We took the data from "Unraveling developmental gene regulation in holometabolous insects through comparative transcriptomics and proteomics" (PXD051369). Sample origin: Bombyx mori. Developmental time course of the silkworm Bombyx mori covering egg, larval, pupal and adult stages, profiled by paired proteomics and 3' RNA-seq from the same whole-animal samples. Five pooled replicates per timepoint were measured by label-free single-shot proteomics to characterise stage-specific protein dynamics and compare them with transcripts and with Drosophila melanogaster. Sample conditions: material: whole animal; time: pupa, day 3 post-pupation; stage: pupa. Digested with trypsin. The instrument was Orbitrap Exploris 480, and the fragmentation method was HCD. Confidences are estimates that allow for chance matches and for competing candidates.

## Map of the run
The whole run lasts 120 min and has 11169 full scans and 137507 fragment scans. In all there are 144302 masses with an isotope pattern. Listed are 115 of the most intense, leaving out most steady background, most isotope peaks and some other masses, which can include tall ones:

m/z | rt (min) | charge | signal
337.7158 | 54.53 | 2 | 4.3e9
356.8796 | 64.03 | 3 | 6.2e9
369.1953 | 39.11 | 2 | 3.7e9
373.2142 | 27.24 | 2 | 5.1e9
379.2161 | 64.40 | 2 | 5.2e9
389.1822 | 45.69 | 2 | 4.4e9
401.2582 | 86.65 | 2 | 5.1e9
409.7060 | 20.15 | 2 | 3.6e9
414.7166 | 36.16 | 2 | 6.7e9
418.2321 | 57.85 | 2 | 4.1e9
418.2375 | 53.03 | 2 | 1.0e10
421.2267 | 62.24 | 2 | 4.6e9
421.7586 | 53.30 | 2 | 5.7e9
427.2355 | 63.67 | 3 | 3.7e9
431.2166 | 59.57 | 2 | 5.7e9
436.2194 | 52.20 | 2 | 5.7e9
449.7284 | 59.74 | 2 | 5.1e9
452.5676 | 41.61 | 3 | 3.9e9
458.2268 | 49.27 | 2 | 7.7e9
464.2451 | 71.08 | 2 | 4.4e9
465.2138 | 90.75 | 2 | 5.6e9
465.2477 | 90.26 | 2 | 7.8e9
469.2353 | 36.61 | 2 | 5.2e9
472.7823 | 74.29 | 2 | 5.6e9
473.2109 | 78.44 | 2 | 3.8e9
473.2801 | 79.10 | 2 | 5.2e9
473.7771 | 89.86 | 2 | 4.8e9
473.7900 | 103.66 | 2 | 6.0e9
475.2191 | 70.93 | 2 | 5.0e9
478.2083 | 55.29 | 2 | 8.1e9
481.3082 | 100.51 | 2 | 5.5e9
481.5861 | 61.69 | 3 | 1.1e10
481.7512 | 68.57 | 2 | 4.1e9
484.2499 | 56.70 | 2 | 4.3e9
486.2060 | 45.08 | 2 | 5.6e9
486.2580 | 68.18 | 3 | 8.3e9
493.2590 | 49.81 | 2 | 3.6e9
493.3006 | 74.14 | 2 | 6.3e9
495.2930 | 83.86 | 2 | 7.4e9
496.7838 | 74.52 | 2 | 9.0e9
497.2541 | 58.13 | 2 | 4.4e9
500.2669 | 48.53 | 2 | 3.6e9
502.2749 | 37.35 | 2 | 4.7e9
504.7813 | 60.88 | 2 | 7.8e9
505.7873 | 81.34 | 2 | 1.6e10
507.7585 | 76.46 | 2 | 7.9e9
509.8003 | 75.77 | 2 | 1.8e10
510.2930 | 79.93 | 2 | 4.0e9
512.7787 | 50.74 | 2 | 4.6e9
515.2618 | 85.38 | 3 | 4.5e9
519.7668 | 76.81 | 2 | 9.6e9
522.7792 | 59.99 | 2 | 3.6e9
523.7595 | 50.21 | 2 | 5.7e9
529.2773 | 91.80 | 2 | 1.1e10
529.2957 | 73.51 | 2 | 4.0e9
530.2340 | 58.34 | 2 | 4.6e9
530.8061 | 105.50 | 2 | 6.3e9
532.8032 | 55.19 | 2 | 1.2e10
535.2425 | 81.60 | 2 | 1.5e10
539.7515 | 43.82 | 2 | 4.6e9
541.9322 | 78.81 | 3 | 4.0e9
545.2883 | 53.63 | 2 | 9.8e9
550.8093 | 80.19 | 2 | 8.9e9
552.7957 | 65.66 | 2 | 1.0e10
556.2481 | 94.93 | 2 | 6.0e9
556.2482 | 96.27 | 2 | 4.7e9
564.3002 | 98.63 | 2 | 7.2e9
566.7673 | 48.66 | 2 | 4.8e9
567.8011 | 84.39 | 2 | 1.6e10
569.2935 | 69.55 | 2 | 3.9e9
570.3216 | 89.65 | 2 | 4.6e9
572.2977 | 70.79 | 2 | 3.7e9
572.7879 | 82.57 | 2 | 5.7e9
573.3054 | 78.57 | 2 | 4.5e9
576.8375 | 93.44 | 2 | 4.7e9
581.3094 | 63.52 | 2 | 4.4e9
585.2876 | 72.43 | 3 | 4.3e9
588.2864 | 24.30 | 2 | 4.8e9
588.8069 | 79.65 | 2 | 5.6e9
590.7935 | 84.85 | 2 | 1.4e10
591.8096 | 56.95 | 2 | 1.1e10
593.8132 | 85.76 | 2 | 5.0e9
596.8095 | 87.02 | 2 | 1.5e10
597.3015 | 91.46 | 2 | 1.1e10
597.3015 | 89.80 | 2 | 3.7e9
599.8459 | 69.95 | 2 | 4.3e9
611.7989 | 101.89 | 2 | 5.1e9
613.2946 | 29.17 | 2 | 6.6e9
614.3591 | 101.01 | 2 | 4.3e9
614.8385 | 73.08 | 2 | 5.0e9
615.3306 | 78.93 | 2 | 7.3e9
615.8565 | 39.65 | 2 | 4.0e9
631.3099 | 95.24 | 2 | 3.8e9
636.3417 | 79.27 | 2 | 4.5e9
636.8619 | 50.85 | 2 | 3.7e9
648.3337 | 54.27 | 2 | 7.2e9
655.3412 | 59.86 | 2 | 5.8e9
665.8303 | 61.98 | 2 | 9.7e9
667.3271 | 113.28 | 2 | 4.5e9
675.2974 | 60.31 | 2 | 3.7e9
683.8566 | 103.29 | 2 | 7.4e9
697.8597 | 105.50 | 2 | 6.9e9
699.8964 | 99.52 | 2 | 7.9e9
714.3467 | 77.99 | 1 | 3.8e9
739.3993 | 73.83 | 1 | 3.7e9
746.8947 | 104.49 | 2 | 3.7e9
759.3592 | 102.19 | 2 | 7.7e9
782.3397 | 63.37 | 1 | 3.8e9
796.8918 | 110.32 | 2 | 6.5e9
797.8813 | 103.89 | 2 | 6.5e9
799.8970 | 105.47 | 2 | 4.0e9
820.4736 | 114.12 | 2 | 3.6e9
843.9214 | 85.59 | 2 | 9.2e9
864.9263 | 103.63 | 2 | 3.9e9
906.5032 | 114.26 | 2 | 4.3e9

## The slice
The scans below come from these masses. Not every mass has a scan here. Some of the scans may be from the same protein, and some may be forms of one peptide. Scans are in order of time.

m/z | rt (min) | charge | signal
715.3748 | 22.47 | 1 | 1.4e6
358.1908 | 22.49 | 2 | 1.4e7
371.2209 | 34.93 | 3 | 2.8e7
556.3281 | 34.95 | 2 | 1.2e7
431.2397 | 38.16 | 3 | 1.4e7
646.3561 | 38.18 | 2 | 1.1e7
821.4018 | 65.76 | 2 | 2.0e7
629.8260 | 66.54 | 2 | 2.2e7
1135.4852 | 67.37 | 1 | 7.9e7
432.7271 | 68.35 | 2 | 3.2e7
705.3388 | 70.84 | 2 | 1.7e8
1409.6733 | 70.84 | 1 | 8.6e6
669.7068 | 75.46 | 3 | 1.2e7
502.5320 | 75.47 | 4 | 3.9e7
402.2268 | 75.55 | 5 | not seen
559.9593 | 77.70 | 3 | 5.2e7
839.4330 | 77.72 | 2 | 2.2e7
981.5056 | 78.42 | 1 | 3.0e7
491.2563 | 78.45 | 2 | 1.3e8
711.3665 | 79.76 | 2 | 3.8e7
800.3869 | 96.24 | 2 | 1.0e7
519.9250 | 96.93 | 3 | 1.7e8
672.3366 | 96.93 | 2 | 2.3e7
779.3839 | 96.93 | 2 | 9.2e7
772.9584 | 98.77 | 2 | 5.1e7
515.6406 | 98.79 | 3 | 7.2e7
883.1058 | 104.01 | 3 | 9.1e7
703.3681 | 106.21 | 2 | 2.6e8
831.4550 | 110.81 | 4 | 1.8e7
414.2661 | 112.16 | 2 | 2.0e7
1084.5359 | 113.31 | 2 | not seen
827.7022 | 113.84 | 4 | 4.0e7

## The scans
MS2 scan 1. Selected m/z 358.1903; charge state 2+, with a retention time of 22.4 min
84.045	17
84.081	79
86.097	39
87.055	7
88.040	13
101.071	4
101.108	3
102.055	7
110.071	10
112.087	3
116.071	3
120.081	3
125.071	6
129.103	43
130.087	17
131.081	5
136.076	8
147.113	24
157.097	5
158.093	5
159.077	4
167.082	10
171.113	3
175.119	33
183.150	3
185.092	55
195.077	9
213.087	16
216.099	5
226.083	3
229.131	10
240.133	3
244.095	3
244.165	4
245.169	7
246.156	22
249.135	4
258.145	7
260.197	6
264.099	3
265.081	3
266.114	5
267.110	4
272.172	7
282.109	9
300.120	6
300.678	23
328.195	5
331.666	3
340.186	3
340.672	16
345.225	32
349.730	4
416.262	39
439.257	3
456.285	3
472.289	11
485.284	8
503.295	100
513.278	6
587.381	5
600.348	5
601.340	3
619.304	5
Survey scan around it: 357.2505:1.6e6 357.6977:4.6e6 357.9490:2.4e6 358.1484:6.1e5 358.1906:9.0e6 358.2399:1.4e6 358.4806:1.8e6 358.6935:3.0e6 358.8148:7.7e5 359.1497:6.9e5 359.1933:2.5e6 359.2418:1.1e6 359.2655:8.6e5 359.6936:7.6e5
Leading candidate: DPSAVAR 95%
From: Glucose-6-phosphate isomerase (778462, Q2F5I6)
Annotated peaks:
503.295,y5
185.092,a2
416.262,y4
175.119,y1
345.225,y3
300.678,y6 2+
246.156,y2
213.087,b2
88.040,a1
229.131,y2-NH3
195.077,b2-H2O
282.109,b3-H2O
485.284,y5-H2O
258.145,int SAV
300.120,b3
158.093,y1-NH3
328.195,y3-NH3
131.081,int SA-CO
600.348,y6
159.077,int SA
171.113,int AV
112.087,immonium R-NH3
240.133,int SAV-H2O

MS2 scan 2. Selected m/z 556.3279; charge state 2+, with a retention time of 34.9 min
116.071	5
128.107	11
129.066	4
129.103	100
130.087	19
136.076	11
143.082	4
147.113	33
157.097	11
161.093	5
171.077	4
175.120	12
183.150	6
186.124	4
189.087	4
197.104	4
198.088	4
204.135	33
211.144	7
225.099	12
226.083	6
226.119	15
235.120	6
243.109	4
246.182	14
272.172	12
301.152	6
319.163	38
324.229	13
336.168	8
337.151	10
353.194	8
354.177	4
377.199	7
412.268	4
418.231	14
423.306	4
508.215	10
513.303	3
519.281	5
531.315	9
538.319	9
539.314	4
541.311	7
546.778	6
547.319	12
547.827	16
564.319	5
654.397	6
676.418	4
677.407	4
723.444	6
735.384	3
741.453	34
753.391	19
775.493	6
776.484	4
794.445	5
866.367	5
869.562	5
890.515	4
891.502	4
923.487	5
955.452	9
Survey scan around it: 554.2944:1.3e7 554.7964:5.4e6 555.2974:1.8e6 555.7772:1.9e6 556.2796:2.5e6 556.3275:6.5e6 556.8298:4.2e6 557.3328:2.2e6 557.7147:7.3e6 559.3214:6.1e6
Leading candidate: QNKPILVN[Deamidated]GK 99%
From: Glucose-6-phosphate isomerase (778462, Q2F5I6)
Annotated peaks:
129.103,y1-H2O
319.163,y3
741.453,y7
204.135,y2
147.113,y1
130.087,y1-NH3
418.231,y4
324.229,int PIL
225.099,b2-H2O
547.319,prec-H2O 2+
531.315,y5
353.194,b3-H2O
226.083,b2-NH3
301.152,y3-H2O
564.319,b5-NH3
891.502,b8-NH3
186.124,y2-H2O
354.177,b3-NH3
676.418,b6-H2O
243.109,b2
890.515,b8-H2O

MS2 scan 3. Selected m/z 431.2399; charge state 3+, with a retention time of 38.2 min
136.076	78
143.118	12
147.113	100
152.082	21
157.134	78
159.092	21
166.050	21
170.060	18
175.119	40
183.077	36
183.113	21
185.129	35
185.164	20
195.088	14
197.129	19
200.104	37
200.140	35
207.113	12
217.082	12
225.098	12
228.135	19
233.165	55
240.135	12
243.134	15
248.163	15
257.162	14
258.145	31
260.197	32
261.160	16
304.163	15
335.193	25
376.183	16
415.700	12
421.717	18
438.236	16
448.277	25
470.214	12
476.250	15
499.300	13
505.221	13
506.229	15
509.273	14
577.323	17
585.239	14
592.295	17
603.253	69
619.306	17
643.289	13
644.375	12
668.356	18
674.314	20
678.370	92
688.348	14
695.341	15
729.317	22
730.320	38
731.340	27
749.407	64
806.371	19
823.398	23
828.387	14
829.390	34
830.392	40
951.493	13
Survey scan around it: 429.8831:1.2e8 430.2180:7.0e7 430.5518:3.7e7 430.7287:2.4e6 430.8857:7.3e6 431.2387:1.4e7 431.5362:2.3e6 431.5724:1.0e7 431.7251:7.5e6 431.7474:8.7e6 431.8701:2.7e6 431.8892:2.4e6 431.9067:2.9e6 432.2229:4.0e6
Leading candidate: INLKQDAAYQK 99%
From: Glucose-6-phosphate isomerase (778462, Q2F5I6)
Annotated peaks:
147.113,y1
136.076,immonium Y
200.140,a2
258.145,y2-NH3
823.398,y7
228.135,b2
806.371,y7-NH3
438.236,y3
476.250,y8 2+
695.341,y6
509.273,y4
257.162,y2-H2O
951.493,y8
Another precursor seems to contribute: LATELSTK [z=2] - b2 185.129, y2 248.163, y3 335.193, y4 448.277, y5 577.323, y6 678.370, y7 749.407

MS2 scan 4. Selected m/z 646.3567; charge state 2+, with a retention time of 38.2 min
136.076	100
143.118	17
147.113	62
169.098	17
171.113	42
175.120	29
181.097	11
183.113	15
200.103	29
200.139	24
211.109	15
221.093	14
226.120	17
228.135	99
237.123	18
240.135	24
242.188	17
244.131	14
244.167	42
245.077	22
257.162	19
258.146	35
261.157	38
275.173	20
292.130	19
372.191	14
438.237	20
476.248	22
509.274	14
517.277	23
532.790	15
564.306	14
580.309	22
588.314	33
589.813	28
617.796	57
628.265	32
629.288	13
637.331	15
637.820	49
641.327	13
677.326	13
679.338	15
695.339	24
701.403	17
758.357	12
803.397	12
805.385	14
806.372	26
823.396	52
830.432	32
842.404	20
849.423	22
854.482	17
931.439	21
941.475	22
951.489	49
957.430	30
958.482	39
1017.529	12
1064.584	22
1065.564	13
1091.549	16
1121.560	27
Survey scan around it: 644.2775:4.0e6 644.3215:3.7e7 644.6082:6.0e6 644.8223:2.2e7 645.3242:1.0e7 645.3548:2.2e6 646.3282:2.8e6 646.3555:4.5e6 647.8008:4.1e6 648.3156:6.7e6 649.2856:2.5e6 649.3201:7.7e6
The same neutral mass as scan 3, in a different charge state and at about the same time. Recurring here: scan 3's b2, y1, y3, y4, y6, y7, y8 and y8 2+.
Leading candidate: INLKQDAAYQK 99%
From: Glucose-6-phosphate isomerase (778462, Q2F5I6)
Annotated peaks:
136.076,immonium Y
228.135,b2
147.113,y1
823.396,y7
951.489,y8
258.146,y2-NH3
589.813,y10 2+
806.372,y7-NH3
200.139,a2
695.339,y6
476.248,y8 2+
1064.584,y9
580.309,y5
438.237,y3
275.173,y2
292.130,int YQ
257.162,y2-H2O
242.188,int LK
854.482,b8
211.109,b2-NH3
532.790,y9 2+
805.385,y7-H2O
509.274,y4
372.191,int KQD
564.306,b10-H2O 2+
677.326,y6-H2O
1017.529,b9

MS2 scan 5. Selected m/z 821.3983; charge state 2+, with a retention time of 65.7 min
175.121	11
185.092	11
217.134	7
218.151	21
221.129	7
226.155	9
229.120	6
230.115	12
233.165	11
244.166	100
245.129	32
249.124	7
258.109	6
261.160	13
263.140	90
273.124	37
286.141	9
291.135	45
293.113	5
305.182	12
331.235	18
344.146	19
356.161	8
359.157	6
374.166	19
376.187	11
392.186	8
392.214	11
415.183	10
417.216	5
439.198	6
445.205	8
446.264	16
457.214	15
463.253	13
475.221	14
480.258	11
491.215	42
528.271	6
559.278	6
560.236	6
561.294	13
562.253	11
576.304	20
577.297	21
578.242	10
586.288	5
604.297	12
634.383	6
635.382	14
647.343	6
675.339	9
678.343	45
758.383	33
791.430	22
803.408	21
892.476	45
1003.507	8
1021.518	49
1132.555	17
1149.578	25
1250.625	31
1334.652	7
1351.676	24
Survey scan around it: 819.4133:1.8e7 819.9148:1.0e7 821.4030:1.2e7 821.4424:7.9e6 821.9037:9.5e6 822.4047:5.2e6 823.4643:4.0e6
Leading candidate: [Acetyl]-TFTTQETITNASSAK 85% / none of these 15%
From: Glucose-6-phosphate isomerase (778462, Q2F5I6)
Annotated peaks:
263.140,a2
1021.518,y10
678.343,y7
892.476,y9
291.135,b2
273.124,b2-H2O
1250.625,y12
1149.578,y11
1351.676,y13
791.430,y8
218.151,y2
577.297,y6
374.166,int TNAS
1132.555,y11-NH3
475.221,b4-H2O
463.253,y5
230.115,int TQ
305.182,y3
392.214,y4
1003.507,y10-H2O
392.186,b3
249.124,int FT
1334.652,y13-NH3
221.129,int FT-CO
258.109,int QE
359.157,int TQE

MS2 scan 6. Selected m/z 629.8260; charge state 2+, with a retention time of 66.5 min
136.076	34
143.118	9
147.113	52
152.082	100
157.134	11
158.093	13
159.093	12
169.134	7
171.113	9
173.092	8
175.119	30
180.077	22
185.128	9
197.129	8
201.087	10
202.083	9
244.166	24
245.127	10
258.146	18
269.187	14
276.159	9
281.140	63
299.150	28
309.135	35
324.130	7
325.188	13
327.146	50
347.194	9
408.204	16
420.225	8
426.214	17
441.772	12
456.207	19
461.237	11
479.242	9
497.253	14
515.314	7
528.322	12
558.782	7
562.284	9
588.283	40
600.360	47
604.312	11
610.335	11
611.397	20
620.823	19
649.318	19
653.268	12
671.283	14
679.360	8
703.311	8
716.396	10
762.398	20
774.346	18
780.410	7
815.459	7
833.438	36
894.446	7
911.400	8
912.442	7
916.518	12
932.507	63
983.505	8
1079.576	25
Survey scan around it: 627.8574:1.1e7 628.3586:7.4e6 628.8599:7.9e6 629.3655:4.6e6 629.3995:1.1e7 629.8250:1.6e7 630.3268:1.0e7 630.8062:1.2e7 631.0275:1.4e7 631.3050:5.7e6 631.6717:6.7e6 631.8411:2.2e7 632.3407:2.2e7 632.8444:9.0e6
Leading candidate: [Acetyl]-HFVALSTNAEK 85% / none of these 15%
From: Glucose-6-phosphate isomerase (778462, Q2F5I6)
Annotated peaks:
152.082,a1
932.507,y9
147.113,y1
327.146,b2
833.438,y8
309.135,b2-H2O
299.150,a2
1079.576,y10
180.077,b1
762.398,y7
649.318,y6
620.823,prec-H2O 2+
258.146,y2-H2O
426.214,b3
408.204,b3-H2O
497.253,b4
157.134,int AL-CO
610.335,b5
461.237,y4
201.087,int AE
171.113,int VA
562.284,y5
347.194,y3
479.242,b4-H2O
143.118,int VA-CO
276.159,y2
185.128,int AL
679.360,b6-H2O
983.505,b9
173.092,int AE-CO
894.446,b8-H2O
780.410,b7-H2O

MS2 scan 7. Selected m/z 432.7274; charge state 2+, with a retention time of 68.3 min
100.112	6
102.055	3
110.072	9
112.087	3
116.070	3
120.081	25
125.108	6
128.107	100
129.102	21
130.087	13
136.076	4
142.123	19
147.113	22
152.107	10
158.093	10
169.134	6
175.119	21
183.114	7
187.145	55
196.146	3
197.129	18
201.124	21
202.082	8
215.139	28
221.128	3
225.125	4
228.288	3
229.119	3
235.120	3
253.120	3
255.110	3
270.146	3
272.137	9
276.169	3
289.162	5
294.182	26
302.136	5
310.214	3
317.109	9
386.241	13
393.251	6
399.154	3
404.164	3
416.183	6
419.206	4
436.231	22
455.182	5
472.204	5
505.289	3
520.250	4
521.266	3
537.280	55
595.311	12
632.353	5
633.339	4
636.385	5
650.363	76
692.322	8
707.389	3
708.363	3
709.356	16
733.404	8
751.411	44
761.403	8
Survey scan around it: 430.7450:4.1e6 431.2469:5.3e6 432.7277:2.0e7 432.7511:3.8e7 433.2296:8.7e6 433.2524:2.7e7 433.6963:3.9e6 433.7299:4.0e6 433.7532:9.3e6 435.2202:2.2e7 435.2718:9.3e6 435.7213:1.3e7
Leading candidate: [Acetyl]-INSDVFK 90%
From: Glucose-6-phosphate isomerase (778462, Q2F5I6)
Annotated peaks:
128.107,a1
294.182,y2
120.081,immonium F
147.113,y1
129.102,y1-H2O
709.356,y6
130.087,y1-NH3
595.311,y5
317.109,int NSD
692.322,y6-NH3
393.251,y3
302.136,int SDV
455.182,b4-NH3
472.204,b4
276.169,y2-H2O
270.146,b2
253.120,b2-NH3

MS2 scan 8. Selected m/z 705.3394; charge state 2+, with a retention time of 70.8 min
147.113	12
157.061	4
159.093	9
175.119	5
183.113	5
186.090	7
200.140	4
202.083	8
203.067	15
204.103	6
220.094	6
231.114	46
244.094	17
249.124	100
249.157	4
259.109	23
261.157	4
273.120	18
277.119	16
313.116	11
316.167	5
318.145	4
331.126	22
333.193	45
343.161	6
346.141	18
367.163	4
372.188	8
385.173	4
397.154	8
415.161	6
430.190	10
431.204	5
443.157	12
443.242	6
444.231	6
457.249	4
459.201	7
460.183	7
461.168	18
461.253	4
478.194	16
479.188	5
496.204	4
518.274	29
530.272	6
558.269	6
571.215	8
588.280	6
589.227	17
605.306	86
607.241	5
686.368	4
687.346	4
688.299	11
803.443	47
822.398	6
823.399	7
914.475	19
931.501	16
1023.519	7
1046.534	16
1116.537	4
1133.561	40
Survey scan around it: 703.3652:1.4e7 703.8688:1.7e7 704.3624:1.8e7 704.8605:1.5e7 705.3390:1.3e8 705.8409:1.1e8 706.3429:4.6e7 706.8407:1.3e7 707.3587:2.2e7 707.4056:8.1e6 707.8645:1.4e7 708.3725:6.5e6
Leading candidate: EFSDQVVSGQWK 99%
From: Glucose-6-phosphate isomerase (778462, Q2F5I6)
Annotated peaks:
249.124,a2
605.306,y5
803.443,y7
333.193,y2
1133.561,y10
518.274,y4
259.109,b2-H2O
331.126,int SDQ
914.475,y8-NH3
273.120,int SGQ
461.168,b4-H2O
346.141,b3-H2O
589.227,b5-H2O
244.094,int DQ
277.119,b2
478.194,int FSDQ
931.501,y8
1046.534,y9
203.067,int SD
147.113,y1
313.116,int SDQ-H2O
688.299,b6-H2O
159.093,immonium W
372.188,int VSGQ
459.201,int SGQW
443.242,y3-H2O
588.280,y5-NH3
343.161,int DQV
316.167,y2-NH3
607.241,b5
457.249,y8-H2O 2+
461.253,y3
687.346,y6-NH3
1116.537,y10-NH3
686.368,y6-H2O

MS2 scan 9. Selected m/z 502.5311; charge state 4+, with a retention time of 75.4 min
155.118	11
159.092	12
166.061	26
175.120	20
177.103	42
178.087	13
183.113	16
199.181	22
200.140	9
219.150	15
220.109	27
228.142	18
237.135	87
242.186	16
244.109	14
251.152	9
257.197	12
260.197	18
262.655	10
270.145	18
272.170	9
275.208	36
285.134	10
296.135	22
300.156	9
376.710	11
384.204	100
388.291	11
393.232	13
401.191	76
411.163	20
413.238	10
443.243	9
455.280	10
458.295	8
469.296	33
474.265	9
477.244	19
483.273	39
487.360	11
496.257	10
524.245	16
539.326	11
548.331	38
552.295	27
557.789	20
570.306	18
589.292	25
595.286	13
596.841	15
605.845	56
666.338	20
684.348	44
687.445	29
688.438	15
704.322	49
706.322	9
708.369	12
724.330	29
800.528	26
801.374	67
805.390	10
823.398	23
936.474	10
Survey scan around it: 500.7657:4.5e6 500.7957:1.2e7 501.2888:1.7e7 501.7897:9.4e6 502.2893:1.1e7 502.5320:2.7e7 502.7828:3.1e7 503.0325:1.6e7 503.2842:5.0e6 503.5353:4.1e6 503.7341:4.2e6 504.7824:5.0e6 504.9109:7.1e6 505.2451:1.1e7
Leading candidate: VHFVSNIDGTHLAEVLKK 99%
From: Glucose-6-phosphate isomerase (778462, Q2F5I6)
Annotated peaks:
384.204,b3
237.135,b2
605.845,y11 2+
684.348,b6
483.273,b4
548.331,y10 2+
275.208,y2
469.296,y8 2+
687.445,y6
552.295,b5-H2O
800.528,y7
296.135,int GTH
666.338,b6-H2O
411.163,int DGTH
570.306,b5
242.186,int LK
596.841,y11-H2O 2+
257.197,y2-H2O
388.291,y3
487.360,y4
539.326,y10-H2O 2+
413.238,int LAEV
285.134,int HF
455.280,a4
251.152,int HL
300.156,int AEV

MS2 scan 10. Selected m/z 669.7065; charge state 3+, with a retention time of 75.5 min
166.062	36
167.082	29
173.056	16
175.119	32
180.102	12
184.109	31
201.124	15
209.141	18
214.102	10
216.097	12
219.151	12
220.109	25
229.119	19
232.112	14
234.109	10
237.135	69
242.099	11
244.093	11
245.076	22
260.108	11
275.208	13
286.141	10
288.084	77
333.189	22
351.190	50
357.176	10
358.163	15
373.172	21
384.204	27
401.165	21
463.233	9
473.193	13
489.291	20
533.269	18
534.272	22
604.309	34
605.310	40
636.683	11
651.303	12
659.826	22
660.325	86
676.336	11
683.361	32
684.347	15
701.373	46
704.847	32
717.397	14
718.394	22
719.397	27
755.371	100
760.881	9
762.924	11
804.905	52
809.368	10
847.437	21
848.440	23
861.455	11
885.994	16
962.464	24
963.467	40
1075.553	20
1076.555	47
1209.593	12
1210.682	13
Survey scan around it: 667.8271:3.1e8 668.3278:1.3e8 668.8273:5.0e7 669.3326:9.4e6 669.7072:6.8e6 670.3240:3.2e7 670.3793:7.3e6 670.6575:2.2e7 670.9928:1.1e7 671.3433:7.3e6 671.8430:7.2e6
The same neutral mass as scan 9, at another charge and at about the same time. Recurring here: scan 9's b2, b3, b6 and y2.
Leading candidate: VHFVSNIDGTHLAEVLKK 90%
From: Glucose-6-phosphate isomerase (778462, Q2F5I6)
Annotated peaks:
237.135,b2
384.204,b3
209.141,a2
885.994,y16 2+
684.347,b6
1210.682,y11
275.208,y2
636.683,y17 3+
762.924,y14 2+
760.881,b14 2+

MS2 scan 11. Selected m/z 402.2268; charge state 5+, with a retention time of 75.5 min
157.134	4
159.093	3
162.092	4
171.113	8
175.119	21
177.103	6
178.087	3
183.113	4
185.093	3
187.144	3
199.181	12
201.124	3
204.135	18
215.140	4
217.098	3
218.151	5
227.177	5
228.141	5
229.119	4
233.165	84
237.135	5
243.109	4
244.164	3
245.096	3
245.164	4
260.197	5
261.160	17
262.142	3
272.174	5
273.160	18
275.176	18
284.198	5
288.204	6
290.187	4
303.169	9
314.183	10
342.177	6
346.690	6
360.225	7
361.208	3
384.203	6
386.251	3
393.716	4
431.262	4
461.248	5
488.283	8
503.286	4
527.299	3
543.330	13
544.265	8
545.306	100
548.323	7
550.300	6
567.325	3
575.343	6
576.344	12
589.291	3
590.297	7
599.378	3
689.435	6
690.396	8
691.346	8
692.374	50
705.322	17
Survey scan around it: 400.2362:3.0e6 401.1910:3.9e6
Same neutral mass as scan 9, in a different charge state and at about the same time. The peaks in common include that scan's b2, b3 and y10 2+.
Leading candidate: VHFVSNIDGTHLAEVLKK 60% / none of these 40%
From: Glucose-6-phosphate isomerase (778462, Q2F5I6), if the peptide is right
Annotated peaks:
548.323,y10 2+
384.203,b3
237.135,b2
599.378,y5-NH3

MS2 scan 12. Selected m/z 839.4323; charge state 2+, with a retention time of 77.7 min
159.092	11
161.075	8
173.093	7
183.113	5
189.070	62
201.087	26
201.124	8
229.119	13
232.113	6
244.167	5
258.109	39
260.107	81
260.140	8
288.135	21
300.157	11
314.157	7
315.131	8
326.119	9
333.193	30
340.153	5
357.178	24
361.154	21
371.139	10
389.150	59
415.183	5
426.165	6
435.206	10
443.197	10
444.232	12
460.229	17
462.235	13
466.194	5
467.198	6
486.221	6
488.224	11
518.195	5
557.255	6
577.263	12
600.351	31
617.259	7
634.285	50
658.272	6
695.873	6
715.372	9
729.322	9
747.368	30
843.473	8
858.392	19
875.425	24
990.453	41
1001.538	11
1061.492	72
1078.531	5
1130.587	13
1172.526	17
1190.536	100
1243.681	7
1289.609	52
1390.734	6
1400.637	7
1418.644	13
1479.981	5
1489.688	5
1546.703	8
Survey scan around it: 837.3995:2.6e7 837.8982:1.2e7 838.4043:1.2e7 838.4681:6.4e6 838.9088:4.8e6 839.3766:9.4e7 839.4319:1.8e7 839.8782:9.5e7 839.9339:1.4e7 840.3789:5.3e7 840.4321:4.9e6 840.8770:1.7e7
Leading candidate: TWFLESAKDPSAVAR 99%
From: Glucose-6-phosphate isomerase (778462, Q2F5I6)
Annotated peaks:
1061.492,b9-NH3
600.351,y6
288.135,b2
1130.587,y11
159.092,immonium W
1001.538,y10
435.206,b3
715.372,y7
260.140,a2
843.473,y8
1243.681,y12
695.873,y13 2+
1390.734,y13
1078.531,b9
Another precursor seems to contribute: MGAEVEADQLGDEWK [z=2] - b2 189.070, b3 260.107, y2 333.193, b4 389.150, y3 462.235, y4 577.263, b6 617.259, y5 634.285, y6 747.368, y7 875.425, y8 990.453, y10 1190.536, y11 1289.609, y12 1418.644, y13 1489.688, y14 1546.703

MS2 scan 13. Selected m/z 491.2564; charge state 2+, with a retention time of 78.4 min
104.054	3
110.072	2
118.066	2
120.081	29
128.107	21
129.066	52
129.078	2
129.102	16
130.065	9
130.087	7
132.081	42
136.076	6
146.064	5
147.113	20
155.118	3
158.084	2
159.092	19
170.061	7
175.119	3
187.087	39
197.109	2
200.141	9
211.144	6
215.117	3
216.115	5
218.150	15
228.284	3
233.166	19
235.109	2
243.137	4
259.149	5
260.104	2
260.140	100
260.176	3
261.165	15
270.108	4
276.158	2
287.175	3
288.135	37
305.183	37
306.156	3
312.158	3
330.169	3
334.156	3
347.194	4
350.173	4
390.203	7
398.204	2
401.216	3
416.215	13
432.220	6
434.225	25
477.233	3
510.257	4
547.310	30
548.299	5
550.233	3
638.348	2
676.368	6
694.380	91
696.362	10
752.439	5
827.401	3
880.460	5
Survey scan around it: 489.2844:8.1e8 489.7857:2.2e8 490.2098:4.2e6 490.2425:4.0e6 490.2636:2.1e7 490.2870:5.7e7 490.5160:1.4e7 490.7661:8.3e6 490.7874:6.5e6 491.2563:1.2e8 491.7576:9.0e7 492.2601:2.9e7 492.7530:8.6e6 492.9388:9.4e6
Compared with scan 12, this peptide measures about 696.35 Da lighter. Recurring here: that scan's b2. Shifted by that mass: scan 12's y10 to 305.183 (y3 here), y11 to 434.225 (y4 here), y13 to 694.380 (y6 here).
Leading candidate: TWFLESAK 99%
From: Glucose-6-phosphate isomerase (778462, Q2F5I6)
Annotated peaks:
260.140,a2
694.380,y6
305.183,y3
288.135,b2
547.310,y5
120.081,immonium F
434.225,y4
147.113,y1
159.092,immonium W
129.102,y1-H2O
218.150,y2
416.215,y4-H2O
200.141,y2-H2O
390.203,int FLE
130.087,y1-NH3
676.368,y6-H2O
432.220,y7-NH3 2+
880.460,y7
287.175,y3-H2O
312.158,int LES-H2O
477.233,int FLES
330.169,int LES
334.156,int WF

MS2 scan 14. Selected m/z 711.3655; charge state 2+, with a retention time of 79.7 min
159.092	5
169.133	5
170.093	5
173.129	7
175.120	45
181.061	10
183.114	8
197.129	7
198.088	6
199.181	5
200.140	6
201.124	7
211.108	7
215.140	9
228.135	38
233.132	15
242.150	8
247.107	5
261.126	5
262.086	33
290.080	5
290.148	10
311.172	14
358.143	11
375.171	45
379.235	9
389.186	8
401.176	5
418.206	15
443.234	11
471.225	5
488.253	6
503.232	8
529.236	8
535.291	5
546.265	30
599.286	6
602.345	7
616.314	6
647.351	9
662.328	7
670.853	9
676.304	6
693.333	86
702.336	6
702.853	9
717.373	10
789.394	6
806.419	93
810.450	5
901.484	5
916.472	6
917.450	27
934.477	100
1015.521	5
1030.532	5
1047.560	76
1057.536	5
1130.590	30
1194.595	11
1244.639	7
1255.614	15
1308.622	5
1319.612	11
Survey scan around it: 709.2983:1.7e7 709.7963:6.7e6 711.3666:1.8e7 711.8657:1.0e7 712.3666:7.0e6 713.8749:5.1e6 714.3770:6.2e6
Leading candidate: INM[Oxidation]LQLFQQDR 99%
From: Glucose-6-phosphate isomerase (778462, Q2F5I6)
Annotated peaks:
934.477,y7
806.419,y6
693.333,y5
1047.560,y8
375.171,b3
175.120,y1
228.135,b2
262.086,int NM[Oxidation]
546.265,y4
917.450,y7-NH3
418.206,y3
233.132,int M[Oxidation]L-CO
311.172,b3-CH4SO
358.143,b3-NH3
1194.595,y9
290.148,y2
702.853,prec-NH3 2+
242.150,int LQ
389.186,int M[Oxidation]LQ
529.236,y4-NH3
503.232,int NM[Oxidation]LQ
211.108,b2-NH3
1244.639,y10-CH4SO
488.253,b4
916.472,y7-H2O
676.304,y5-NH3
599.286,b5-NH3
789.394,y6-NH3
200.140,a2
616.314,b5
1030.532,y8-NH3
401.176,y3-NH3
261.126,int M[Oxidation]L
471.225,b4-NH3

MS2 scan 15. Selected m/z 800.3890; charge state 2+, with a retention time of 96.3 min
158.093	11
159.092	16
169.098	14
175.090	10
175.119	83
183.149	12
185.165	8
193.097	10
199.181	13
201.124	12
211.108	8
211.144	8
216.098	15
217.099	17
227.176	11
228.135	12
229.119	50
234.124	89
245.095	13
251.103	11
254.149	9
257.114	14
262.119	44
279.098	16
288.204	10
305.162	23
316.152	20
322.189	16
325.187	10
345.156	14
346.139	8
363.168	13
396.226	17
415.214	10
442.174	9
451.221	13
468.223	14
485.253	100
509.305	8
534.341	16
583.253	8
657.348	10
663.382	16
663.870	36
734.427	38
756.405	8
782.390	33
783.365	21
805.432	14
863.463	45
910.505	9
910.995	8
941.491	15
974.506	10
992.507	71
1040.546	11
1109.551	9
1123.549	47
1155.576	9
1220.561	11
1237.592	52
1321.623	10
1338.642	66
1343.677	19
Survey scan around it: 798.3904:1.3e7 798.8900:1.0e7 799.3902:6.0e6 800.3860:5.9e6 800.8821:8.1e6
Leading candidate: none found

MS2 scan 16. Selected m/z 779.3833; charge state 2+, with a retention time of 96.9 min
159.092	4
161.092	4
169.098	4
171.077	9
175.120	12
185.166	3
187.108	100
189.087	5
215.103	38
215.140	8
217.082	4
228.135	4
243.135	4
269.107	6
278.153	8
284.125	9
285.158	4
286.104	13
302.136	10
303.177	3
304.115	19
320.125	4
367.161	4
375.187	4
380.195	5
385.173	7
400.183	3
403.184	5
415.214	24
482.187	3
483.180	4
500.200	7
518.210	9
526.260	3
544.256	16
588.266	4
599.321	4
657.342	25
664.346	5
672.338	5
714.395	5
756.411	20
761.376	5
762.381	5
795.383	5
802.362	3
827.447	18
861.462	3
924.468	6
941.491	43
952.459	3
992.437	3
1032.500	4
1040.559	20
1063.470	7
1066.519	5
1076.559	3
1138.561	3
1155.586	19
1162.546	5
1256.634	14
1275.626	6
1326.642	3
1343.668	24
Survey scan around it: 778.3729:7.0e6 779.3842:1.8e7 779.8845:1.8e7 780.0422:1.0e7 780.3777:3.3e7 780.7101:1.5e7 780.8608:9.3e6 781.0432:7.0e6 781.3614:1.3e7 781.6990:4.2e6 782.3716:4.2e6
Leading candidate: DVSTDVNAVLEHMK 99%
From: Glucose-6-phosphate isomerase (778462, Q2F5I6)
Annotated peaks:
187.108,a2
941.491,y8
215.103,b2
657.342,y5
415.214,y3
1343.668,y12
1040.559,y9
756.411,y6
1155.586,y10
304.115,int STD
827.447,y7
544.256,y4
1256.634,y11
286.104,int STD-H2O
302.136,b3
171.077,int ST-H2O
518.210,b5
284.125,b3-H2O
278.153,y2
500.200,b5-H2O
385.173,b4-H2O
269.107,int HM
924.468,y8-NH3
189.087,int ST
672.338,y12 2+
380.195,int LEH
403.184,b4
161.092,int ST-CO
285.158,int VNA
217.082,int TD
375.187,a4
400.183,int DVNA
802.362,b8
1326.642,y12-NH3
1138.561,y10-NH3
Another precursor seems to contribute: LEDDLYNSILVADYDHSVEK [z=3] - b2 243.135, y5 599.321, y8 992.437, y9 1063.470, y10 1162.546, y11 1275.626

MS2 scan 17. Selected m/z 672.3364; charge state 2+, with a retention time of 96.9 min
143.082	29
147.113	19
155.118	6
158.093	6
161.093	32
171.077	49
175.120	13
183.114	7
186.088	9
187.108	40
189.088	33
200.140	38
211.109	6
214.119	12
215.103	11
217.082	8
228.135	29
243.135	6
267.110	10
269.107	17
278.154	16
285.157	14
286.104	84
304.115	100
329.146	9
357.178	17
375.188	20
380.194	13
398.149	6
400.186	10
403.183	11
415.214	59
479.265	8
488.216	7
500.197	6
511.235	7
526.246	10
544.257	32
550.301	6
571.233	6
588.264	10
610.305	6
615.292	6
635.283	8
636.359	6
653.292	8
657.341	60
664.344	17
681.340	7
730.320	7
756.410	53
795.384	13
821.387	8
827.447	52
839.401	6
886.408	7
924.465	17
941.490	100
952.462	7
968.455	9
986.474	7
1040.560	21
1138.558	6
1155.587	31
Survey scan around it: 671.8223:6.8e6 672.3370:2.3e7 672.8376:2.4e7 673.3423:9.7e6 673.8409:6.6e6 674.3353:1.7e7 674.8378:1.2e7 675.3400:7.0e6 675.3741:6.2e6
Compared with scan 16, this peptide measures about 214.09 Da lighter. The two peak together, so the shorter may have broken off the longer in the ion source. Shared peaks include that scan's y3, y4, y5, y6, y7, y8, y9 and y10. Moved by the same mass: that scan's b4 to 189.088 (b2 here), b5 to 304.115 (b3 here), b8 to 588.264 (b6 here).
Leading candidate: STDVNAVLEHMK 99%
From: Glucose-6-phosphate isomerase (778462, Q2F5I6)
Annotated peaks:
941.490,y8
304.115,b3
286.104,b3-H2O
657.341,y5
415.214,y3
756.410,y6
827.447,y7
171.077,b2-H2O
187.108,int DV-CO
189.088,b2
161.093,a2
544.257,y4
1155.587,y10
1040.560,y9
375.188,a4
147.113,y1
269.107,int HM
924.465,y8-NH3
278.154,y2
285.157,int VNA
380.194,int LEH
214.119,int VN
215.103,int DV
403.183,b4
588.264,b6
526.246,y4-H2O
400.186,int DVNA
267.110,int EH
329.146,int DVN
186.088,int NA
217.082,int TD
479.265,int VLEH
511.235,int LEHM
500.197,b5-NH3
1138.558,y10-NH3
398.149,int EHM
243.135,int LE
158.093,int NA-CO
571.233,b6-NH3

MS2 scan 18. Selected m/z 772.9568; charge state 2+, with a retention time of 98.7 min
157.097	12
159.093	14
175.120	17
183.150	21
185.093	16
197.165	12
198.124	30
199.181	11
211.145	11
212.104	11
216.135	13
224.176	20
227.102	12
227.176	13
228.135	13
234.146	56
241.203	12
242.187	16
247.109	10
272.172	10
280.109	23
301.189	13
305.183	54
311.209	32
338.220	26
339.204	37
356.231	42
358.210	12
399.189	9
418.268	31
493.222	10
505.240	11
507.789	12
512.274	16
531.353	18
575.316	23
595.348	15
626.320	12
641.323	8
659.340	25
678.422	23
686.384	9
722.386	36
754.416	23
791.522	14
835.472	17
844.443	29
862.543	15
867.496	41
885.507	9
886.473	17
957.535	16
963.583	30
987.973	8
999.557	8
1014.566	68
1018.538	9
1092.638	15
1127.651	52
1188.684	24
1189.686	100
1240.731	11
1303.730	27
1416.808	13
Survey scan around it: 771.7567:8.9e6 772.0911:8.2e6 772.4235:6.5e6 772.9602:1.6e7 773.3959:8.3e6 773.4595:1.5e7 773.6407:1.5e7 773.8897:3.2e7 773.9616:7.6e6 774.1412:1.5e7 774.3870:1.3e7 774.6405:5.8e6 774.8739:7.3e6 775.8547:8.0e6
Leading candidate: KLNPETALFIIASK 99%
From: Glucose-6-phosphate isomerase (778462, Q2F5I6)
Annotated peaks:
1189.686,y11
1014.566,b9
234.146,y2
305.183,y3
1127.651,b10
356.231,b3
867.496,b8
339.204,b3-NH3
418.268,y4
963.583,y9
1303.730,y12
338.220,b3-H2O
659.340,int PETALF
754.416,b7
678.422,y6
224.176,b2-H2O
531.353,y5
242.187,b2
512.274,int PETAL
595.348,y11 2+
862.543,y8
1092.638,y10
228.135,int LN
227.176,int II
1416.808,y13
216.135,y2-H2O
507.789,b9 2+
227.102,int PE
199.181,int II-CO
212.104,int NP
1240.731,b11
399.189,int PETA
Another precursor seems to contribute: KFNDPIEINLKENSNDEQQLFGELTR [z=4] - y1 175.120, b4 505.240, y5 575.316, y6 722.386, y7 835.472

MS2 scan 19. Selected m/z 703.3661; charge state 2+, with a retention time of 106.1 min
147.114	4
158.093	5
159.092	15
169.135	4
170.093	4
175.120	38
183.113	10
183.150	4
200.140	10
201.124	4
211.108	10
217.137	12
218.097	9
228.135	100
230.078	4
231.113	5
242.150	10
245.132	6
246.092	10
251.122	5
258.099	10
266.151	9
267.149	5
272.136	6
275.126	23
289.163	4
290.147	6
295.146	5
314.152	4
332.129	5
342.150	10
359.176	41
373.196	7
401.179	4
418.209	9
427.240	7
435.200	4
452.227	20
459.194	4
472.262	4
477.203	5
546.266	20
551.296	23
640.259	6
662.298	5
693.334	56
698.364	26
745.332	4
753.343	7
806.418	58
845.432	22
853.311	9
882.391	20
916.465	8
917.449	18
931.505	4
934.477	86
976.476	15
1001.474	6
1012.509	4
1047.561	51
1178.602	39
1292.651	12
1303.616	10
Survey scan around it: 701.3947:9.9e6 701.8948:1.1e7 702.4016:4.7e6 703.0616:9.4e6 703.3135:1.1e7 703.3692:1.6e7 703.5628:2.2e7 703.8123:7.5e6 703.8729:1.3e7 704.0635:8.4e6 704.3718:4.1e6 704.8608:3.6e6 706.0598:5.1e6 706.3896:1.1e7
Against scan 14, this peptide measures about 16.00 Da lighter. The peaks in common include that scan's y1, y2, y3, y4, y5, y6, y7 and y8. Shifted by that mass: scan 14's b3 to 359.176, b4 to 472.262, y9 to 1178.602.
Leading candidate: INMLQLFQQDR 99%
From: Glucose-6-phosphate isomerase (778462, Q2F5I6)
Annotated peaks:
228.135,b2
934.477,y7
806.418,y6
693.334,y5
1047.561,y8
359.176,b3
1178.602,y9
175.120,y1
546.266,y4
917.449,y7-NH3
1292.651,y10
217.137,int ML-CO
246.092,int NM
242.150,int LQ
211.108,b2-NH3
342.150,b3-NH3
200.140,a2
418.209,y3
218.097,int NM-CO
916.465,y7-H2O
272.136,y2-H2O
290.147,y2
245.132,int ML
158.093,y1-NH3
472.262,b4
401.179,y3-NH3

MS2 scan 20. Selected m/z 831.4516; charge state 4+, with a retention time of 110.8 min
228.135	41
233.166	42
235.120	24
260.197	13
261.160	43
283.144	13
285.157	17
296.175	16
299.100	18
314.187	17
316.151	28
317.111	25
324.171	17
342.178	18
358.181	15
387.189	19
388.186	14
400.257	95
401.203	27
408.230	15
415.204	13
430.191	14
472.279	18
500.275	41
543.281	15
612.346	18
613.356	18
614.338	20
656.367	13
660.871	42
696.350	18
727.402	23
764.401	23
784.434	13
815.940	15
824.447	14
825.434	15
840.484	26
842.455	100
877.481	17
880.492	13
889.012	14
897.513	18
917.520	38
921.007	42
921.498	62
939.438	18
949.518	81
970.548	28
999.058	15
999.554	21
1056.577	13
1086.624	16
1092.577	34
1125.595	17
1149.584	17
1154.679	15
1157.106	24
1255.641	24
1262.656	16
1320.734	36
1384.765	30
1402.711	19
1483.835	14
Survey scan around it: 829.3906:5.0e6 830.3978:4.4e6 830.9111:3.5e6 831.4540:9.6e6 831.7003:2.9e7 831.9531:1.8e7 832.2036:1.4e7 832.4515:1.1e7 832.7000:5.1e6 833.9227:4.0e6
Leading candidate: AITDVINIGIGGSDVGPLM[Oxidation]VTEALKPYANHLK 99%
From: Glucose-6-phosphate isomerase (778462, Q2F5I6)
Annotated peaks:
842.455,y7
949.518,y17 2+
921.007,y16 2+
500.275,b5
228.135,int GIG
917.520,y17-CH4SO 2+
1384.765,y12
970.548,y8
316.151,int TDV
401.203,b4
840.484,b8
317.111,int GGSD
1157.106,y22 2+
727.402,b7
999.554,y18 2+ iso1
614.338,y16 3+
613.356,b6
472.279,a5
897.513,b9
696.350,int PYANHL
285.157,int NIG
358.181,int PLM[Oxidation]
1154.679,y10
825.434,y7-NH3
815.940,y14 2+
999.058,y18 2+
1483.835,y13
889.012,y16-CH4SO 2+
880.492,b9-NH3
260.197,y2
415.204,int GPLM[Oxidation]
1056.577,y19 2+

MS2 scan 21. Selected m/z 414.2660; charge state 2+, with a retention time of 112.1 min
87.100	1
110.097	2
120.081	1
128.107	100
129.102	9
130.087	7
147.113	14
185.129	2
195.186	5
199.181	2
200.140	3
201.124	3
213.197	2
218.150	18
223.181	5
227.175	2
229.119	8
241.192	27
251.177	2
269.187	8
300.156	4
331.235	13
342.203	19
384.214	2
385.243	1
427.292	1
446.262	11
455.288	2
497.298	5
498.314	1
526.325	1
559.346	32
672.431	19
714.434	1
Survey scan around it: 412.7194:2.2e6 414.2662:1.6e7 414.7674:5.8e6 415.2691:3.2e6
Leading candidate: [Acetyl]-LLLDLAK 90%
From: Glucose-6-phosphate isomerase (778462, Q2F5I6)
Annotated peaks:
128.107,a1
559.346,y5
241.192,a2
672.431,y6
342.203,int LLD
218.150,y2
147.113,y1
331.235,y3
446.262,y4
129.102,y1-H2O
269.187,b2
229.119,int LD
130.087,y1-NH3
497.298,b4
300.156,int DLA
200.140,y2-H2O
201.124,y2-NH3
199.181,int LL-CO
227.175,int LL
251.177,b2-H2O
185.129,int LA
455.288,int LLDL

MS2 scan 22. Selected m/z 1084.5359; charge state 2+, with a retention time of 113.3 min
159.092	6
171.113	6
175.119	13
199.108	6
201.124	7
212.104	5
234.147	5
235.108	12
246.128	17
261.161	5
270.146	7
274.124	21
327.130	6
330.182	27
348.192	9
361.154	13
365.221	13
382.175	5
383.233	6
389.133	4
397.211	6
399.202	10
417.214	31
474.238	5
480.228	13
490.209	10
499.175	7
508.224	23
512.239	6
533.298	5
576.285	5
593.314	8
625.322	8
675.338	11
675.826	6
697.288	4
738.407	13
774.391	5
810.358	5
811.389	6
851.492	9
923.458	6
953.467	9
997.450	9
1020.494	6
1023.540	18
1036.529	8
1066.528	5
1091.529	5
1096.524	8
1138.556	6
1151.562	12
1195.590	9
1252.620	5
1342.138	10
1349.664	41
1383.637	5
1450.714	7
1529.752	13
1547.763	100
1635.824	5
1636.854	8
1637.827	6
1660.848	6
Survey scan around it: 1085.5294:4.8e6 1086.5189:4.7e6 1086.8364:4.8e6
Leading candidate: FSLC[Carbamidomethyl]IPTPNDGDILLDYSK 99%
From: Glucose-6-phosphate isomerase (778462, Q2F5I6)
Annotated peaks:
1547.763,y14
1349.664,y12
330.182,b3-H2O
508.224,b4
274.124,int LC[Carbamidomethyl]
1023.540,y9
246.128,int LC[Carbamidomethyl]-CO
1529.752,y14-H2O
480.228,a4
738.407,y6
361.154,int SLC[Carbamidomethyl]
235.108,b2
675.338,y12 2+
490.209,b4-H2O
851.492,y7
348.192,b3
625.322,y5
1450.714,y13
201.124,int SL
171.113,int PT-CO
327.130,int PND
397.211,y3
1660.848,y15
512.239,y4
199.108,int PT
1138.556,y10
234.147,y2
774.391,y14 2+
212.104,int PN
1252.620,y11
474.238,int SLC[Carbamidomethyl]I

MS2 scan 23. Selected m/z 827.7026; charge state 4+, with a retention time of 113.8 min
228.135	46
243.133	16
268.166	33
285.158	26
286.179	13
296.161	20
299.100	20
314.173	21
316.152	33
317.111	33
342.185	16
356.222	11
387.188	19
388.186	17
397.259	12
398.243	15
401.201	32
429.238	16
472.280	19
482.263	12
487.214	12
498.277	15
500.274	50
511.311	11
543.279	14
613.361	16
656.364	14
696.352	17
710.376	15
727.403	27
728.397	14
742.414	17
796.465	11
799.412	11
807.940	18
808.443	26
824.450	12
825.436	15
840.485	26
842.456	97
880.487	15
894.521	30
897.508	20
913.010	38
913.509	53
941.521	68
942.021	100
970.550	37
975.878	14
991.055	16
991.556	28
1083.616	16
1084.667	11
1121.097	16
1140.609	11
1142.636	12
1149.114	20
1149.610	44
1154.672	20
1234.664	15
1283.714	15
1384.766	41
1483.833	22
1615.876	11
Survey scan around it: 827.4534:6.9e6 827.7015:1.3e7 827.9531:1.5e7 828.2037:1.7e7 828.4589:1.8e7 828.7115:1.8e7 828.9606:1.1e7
Leading candidate: AITDVINIGIGGSDVGPLMVTEALKPYANHLK at M+1 99%
From: Glucose-6-phosphate isomerase (778462, Q2F5I6)
Annotated peaks:
942.021,y17 2+ iso1
842.456,y7
941.521,y17 2+
913.509,y16 2+ iso1
500.274,b5
228.135,int IN
1149.610,y22 2+ iso1
1384.766,y12
913.010,y16 2+
970.550,y8
268.166,b3-H2O
316.152,int TDV
317.111,int GGSD
401.201,b4
991.556,y18 2+ iso1
727.403,b7
840.485,b8
285.158,int NIG
808.443,y14 2+ iso1
1483.833,y13
314.173,int EAL
296.161,int EAL-H2O
1149.114,y22 2+
1154.672,y10
897.508,b9
472.280,a5
807.940,y14 2+
742.414,y13 2+
696.352,int PYANHL
613.361,b6
342.185,int PLM
429.238,int ITDV
991.055,y18 2+
825.436,y7-NH3
1283.714,y11
880.487,b9-NH3
710.376,b7-NH3
398.243,int INIG
728.397,y20 3+
286.179,b3
482.263,b5-H2O
397.259,y3

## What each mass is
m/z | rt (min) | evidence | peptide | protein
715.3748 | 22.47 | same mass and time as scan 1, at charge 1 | DPSAVAR | Glucose-6-phosphate isomerase (Q2F5I6)
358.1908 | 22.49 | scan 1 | DPSAVAR | Glucose-6-phosphate isomerase (Q2F5I6)
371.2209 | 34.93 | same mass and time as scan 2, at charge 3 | QNKPILVN[Deamidated]GK | Glucose-6-phosphate isomerase (Q2F5I6)
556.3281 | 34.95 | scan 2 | QNKPILVN[Deamidated]GK | Glucose-6-phosphate isomerase (Q2F5I6)
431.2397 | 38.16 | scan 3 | INLKQDAAYQK | Glucose-6-phosphate isomerase (Q2F5I6)
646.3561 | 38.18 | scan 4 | INLKQDAAYQK | Glucose-6-phosphate isomerase (Q2F5I6)
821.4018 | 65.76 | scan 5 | [Acetyl]-TFTTQETITNASSAK | Glucose-6-phosphate isomerase (Q2F5I6)
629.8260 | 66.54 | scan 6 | [Acetyl]-HFVALSTNAEK | Glucose-6-phosphate isomerase (Q2F5I6)
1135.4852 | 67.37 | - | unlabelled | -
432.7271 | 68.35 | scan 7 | [Acetyl]-INSDVFK | Glucose-6-phosphate isomerase (Q2F5I6)
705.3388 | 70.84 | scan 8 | EFSDQVVSGQWK | Glucose-6-phosphate isomerase (Q2F5I6)
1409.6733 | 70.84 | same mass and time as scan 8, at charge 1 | EFSDQVVSGQWK | Glucose-6-phosphate isomerase (Q2F5I6)
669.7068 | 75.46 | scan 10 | VHFVSNIDGTHLAEVLKK | Glucose-6-phosphate isomerase (Q2F5I6)
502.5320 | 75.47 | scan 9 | VHFVSNIDGTHLAEVLKK | Glucose-6-phosphate isomerase (Q2F5I6)
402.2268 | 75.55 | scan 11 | VHFVSNIDGTHLAEVLKK (uncertain) | Glucose-6-phosphate isomerase (Q2F5I6), if the peptide is right
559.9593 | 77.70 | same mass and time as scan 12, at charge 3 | TWFLESAKDPSAVAR | Glucose-6-phosphate isomerase (Q2F5I6)
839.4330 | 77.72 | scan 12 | TWFLESAKDPSAVAR | Glucose-6-phosphate isomerase (Q2F5I6)
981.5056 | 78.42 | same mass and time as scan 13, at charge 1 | TWFLESAK | Glucose-6-phosphate isomerase (Q2F5I6)
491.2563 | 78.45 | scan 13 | TWFLESAK | Glucose-6-phosphate isomerase (Q2F5I6)
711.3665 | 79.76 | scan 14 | INM[Oxidation]LQLFQQDR | Glucose-6-phosphate isomerase (Q2F5I6)
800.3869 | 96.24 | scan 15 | unlabelled | -
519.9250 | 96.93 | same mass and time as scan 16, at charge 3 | DVSTDVNAVLEHMK | Glucose-6-phosphate isomerase (Q2F5I6)
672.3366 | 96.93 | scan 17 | STDVNAVLEHMK | Glucose-6-phosphate isomerase (Q2F5I6)
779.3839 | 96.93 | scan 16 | DVSTDVNAVLEHMK | Glucose-6-phosphate isomerase (Q2F5I6)
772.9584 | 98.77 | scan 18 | KLNPETALFIIASK | Glucose-6-phosphate isomerase (Q2F5I6)
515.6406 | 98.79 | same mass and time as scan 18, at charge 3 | KLNPETALFIIASK | Glucose-6-phosphate isomerase (Q2F5I6)
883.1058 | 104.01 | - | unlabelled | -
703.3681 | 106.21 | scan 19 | INMLQLFQQDR | Glucose-6-phosphate isomerase (Q2F5I6)
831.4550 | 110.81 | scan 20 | AITDVINIGIGGSDVGPLM[Oxidation]VTEALKPYANHLK | Glucose-6-phosphate isomerase (Q2F5I6)
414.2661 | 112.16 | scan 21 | [Acetyl]-LLLDLAK | Glucose-6-phosphate isomerase (Q2F5I6)
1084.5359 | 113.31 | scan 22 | FSLC[Carbamidomethyl]IPTPNDGDILLDYSK | Glucose-6-phosphate isomerase (Q2F5I6)
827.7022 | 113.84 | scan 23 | AITDVINIGIGGSDVGPLMVTEALKPYANHLK at M+1 | Glucose-6-phosphate isomerase (Q2F5I6)

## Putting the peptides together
- Scans 1, 2, 3, 4, 5, 6, 7, 8, 9, 10, 12, 13, 14, 16, 17, 18, 19, 20, 21, 22 and 23: 17 peptides of Glucose-6-phosphate isomerase (778462, Q2F5I6). These scans cover residues 5-15, 27-37, 43-61, 64-77, 111-146 and 152-255 of its 556 residues. Scan 11 may belong here too.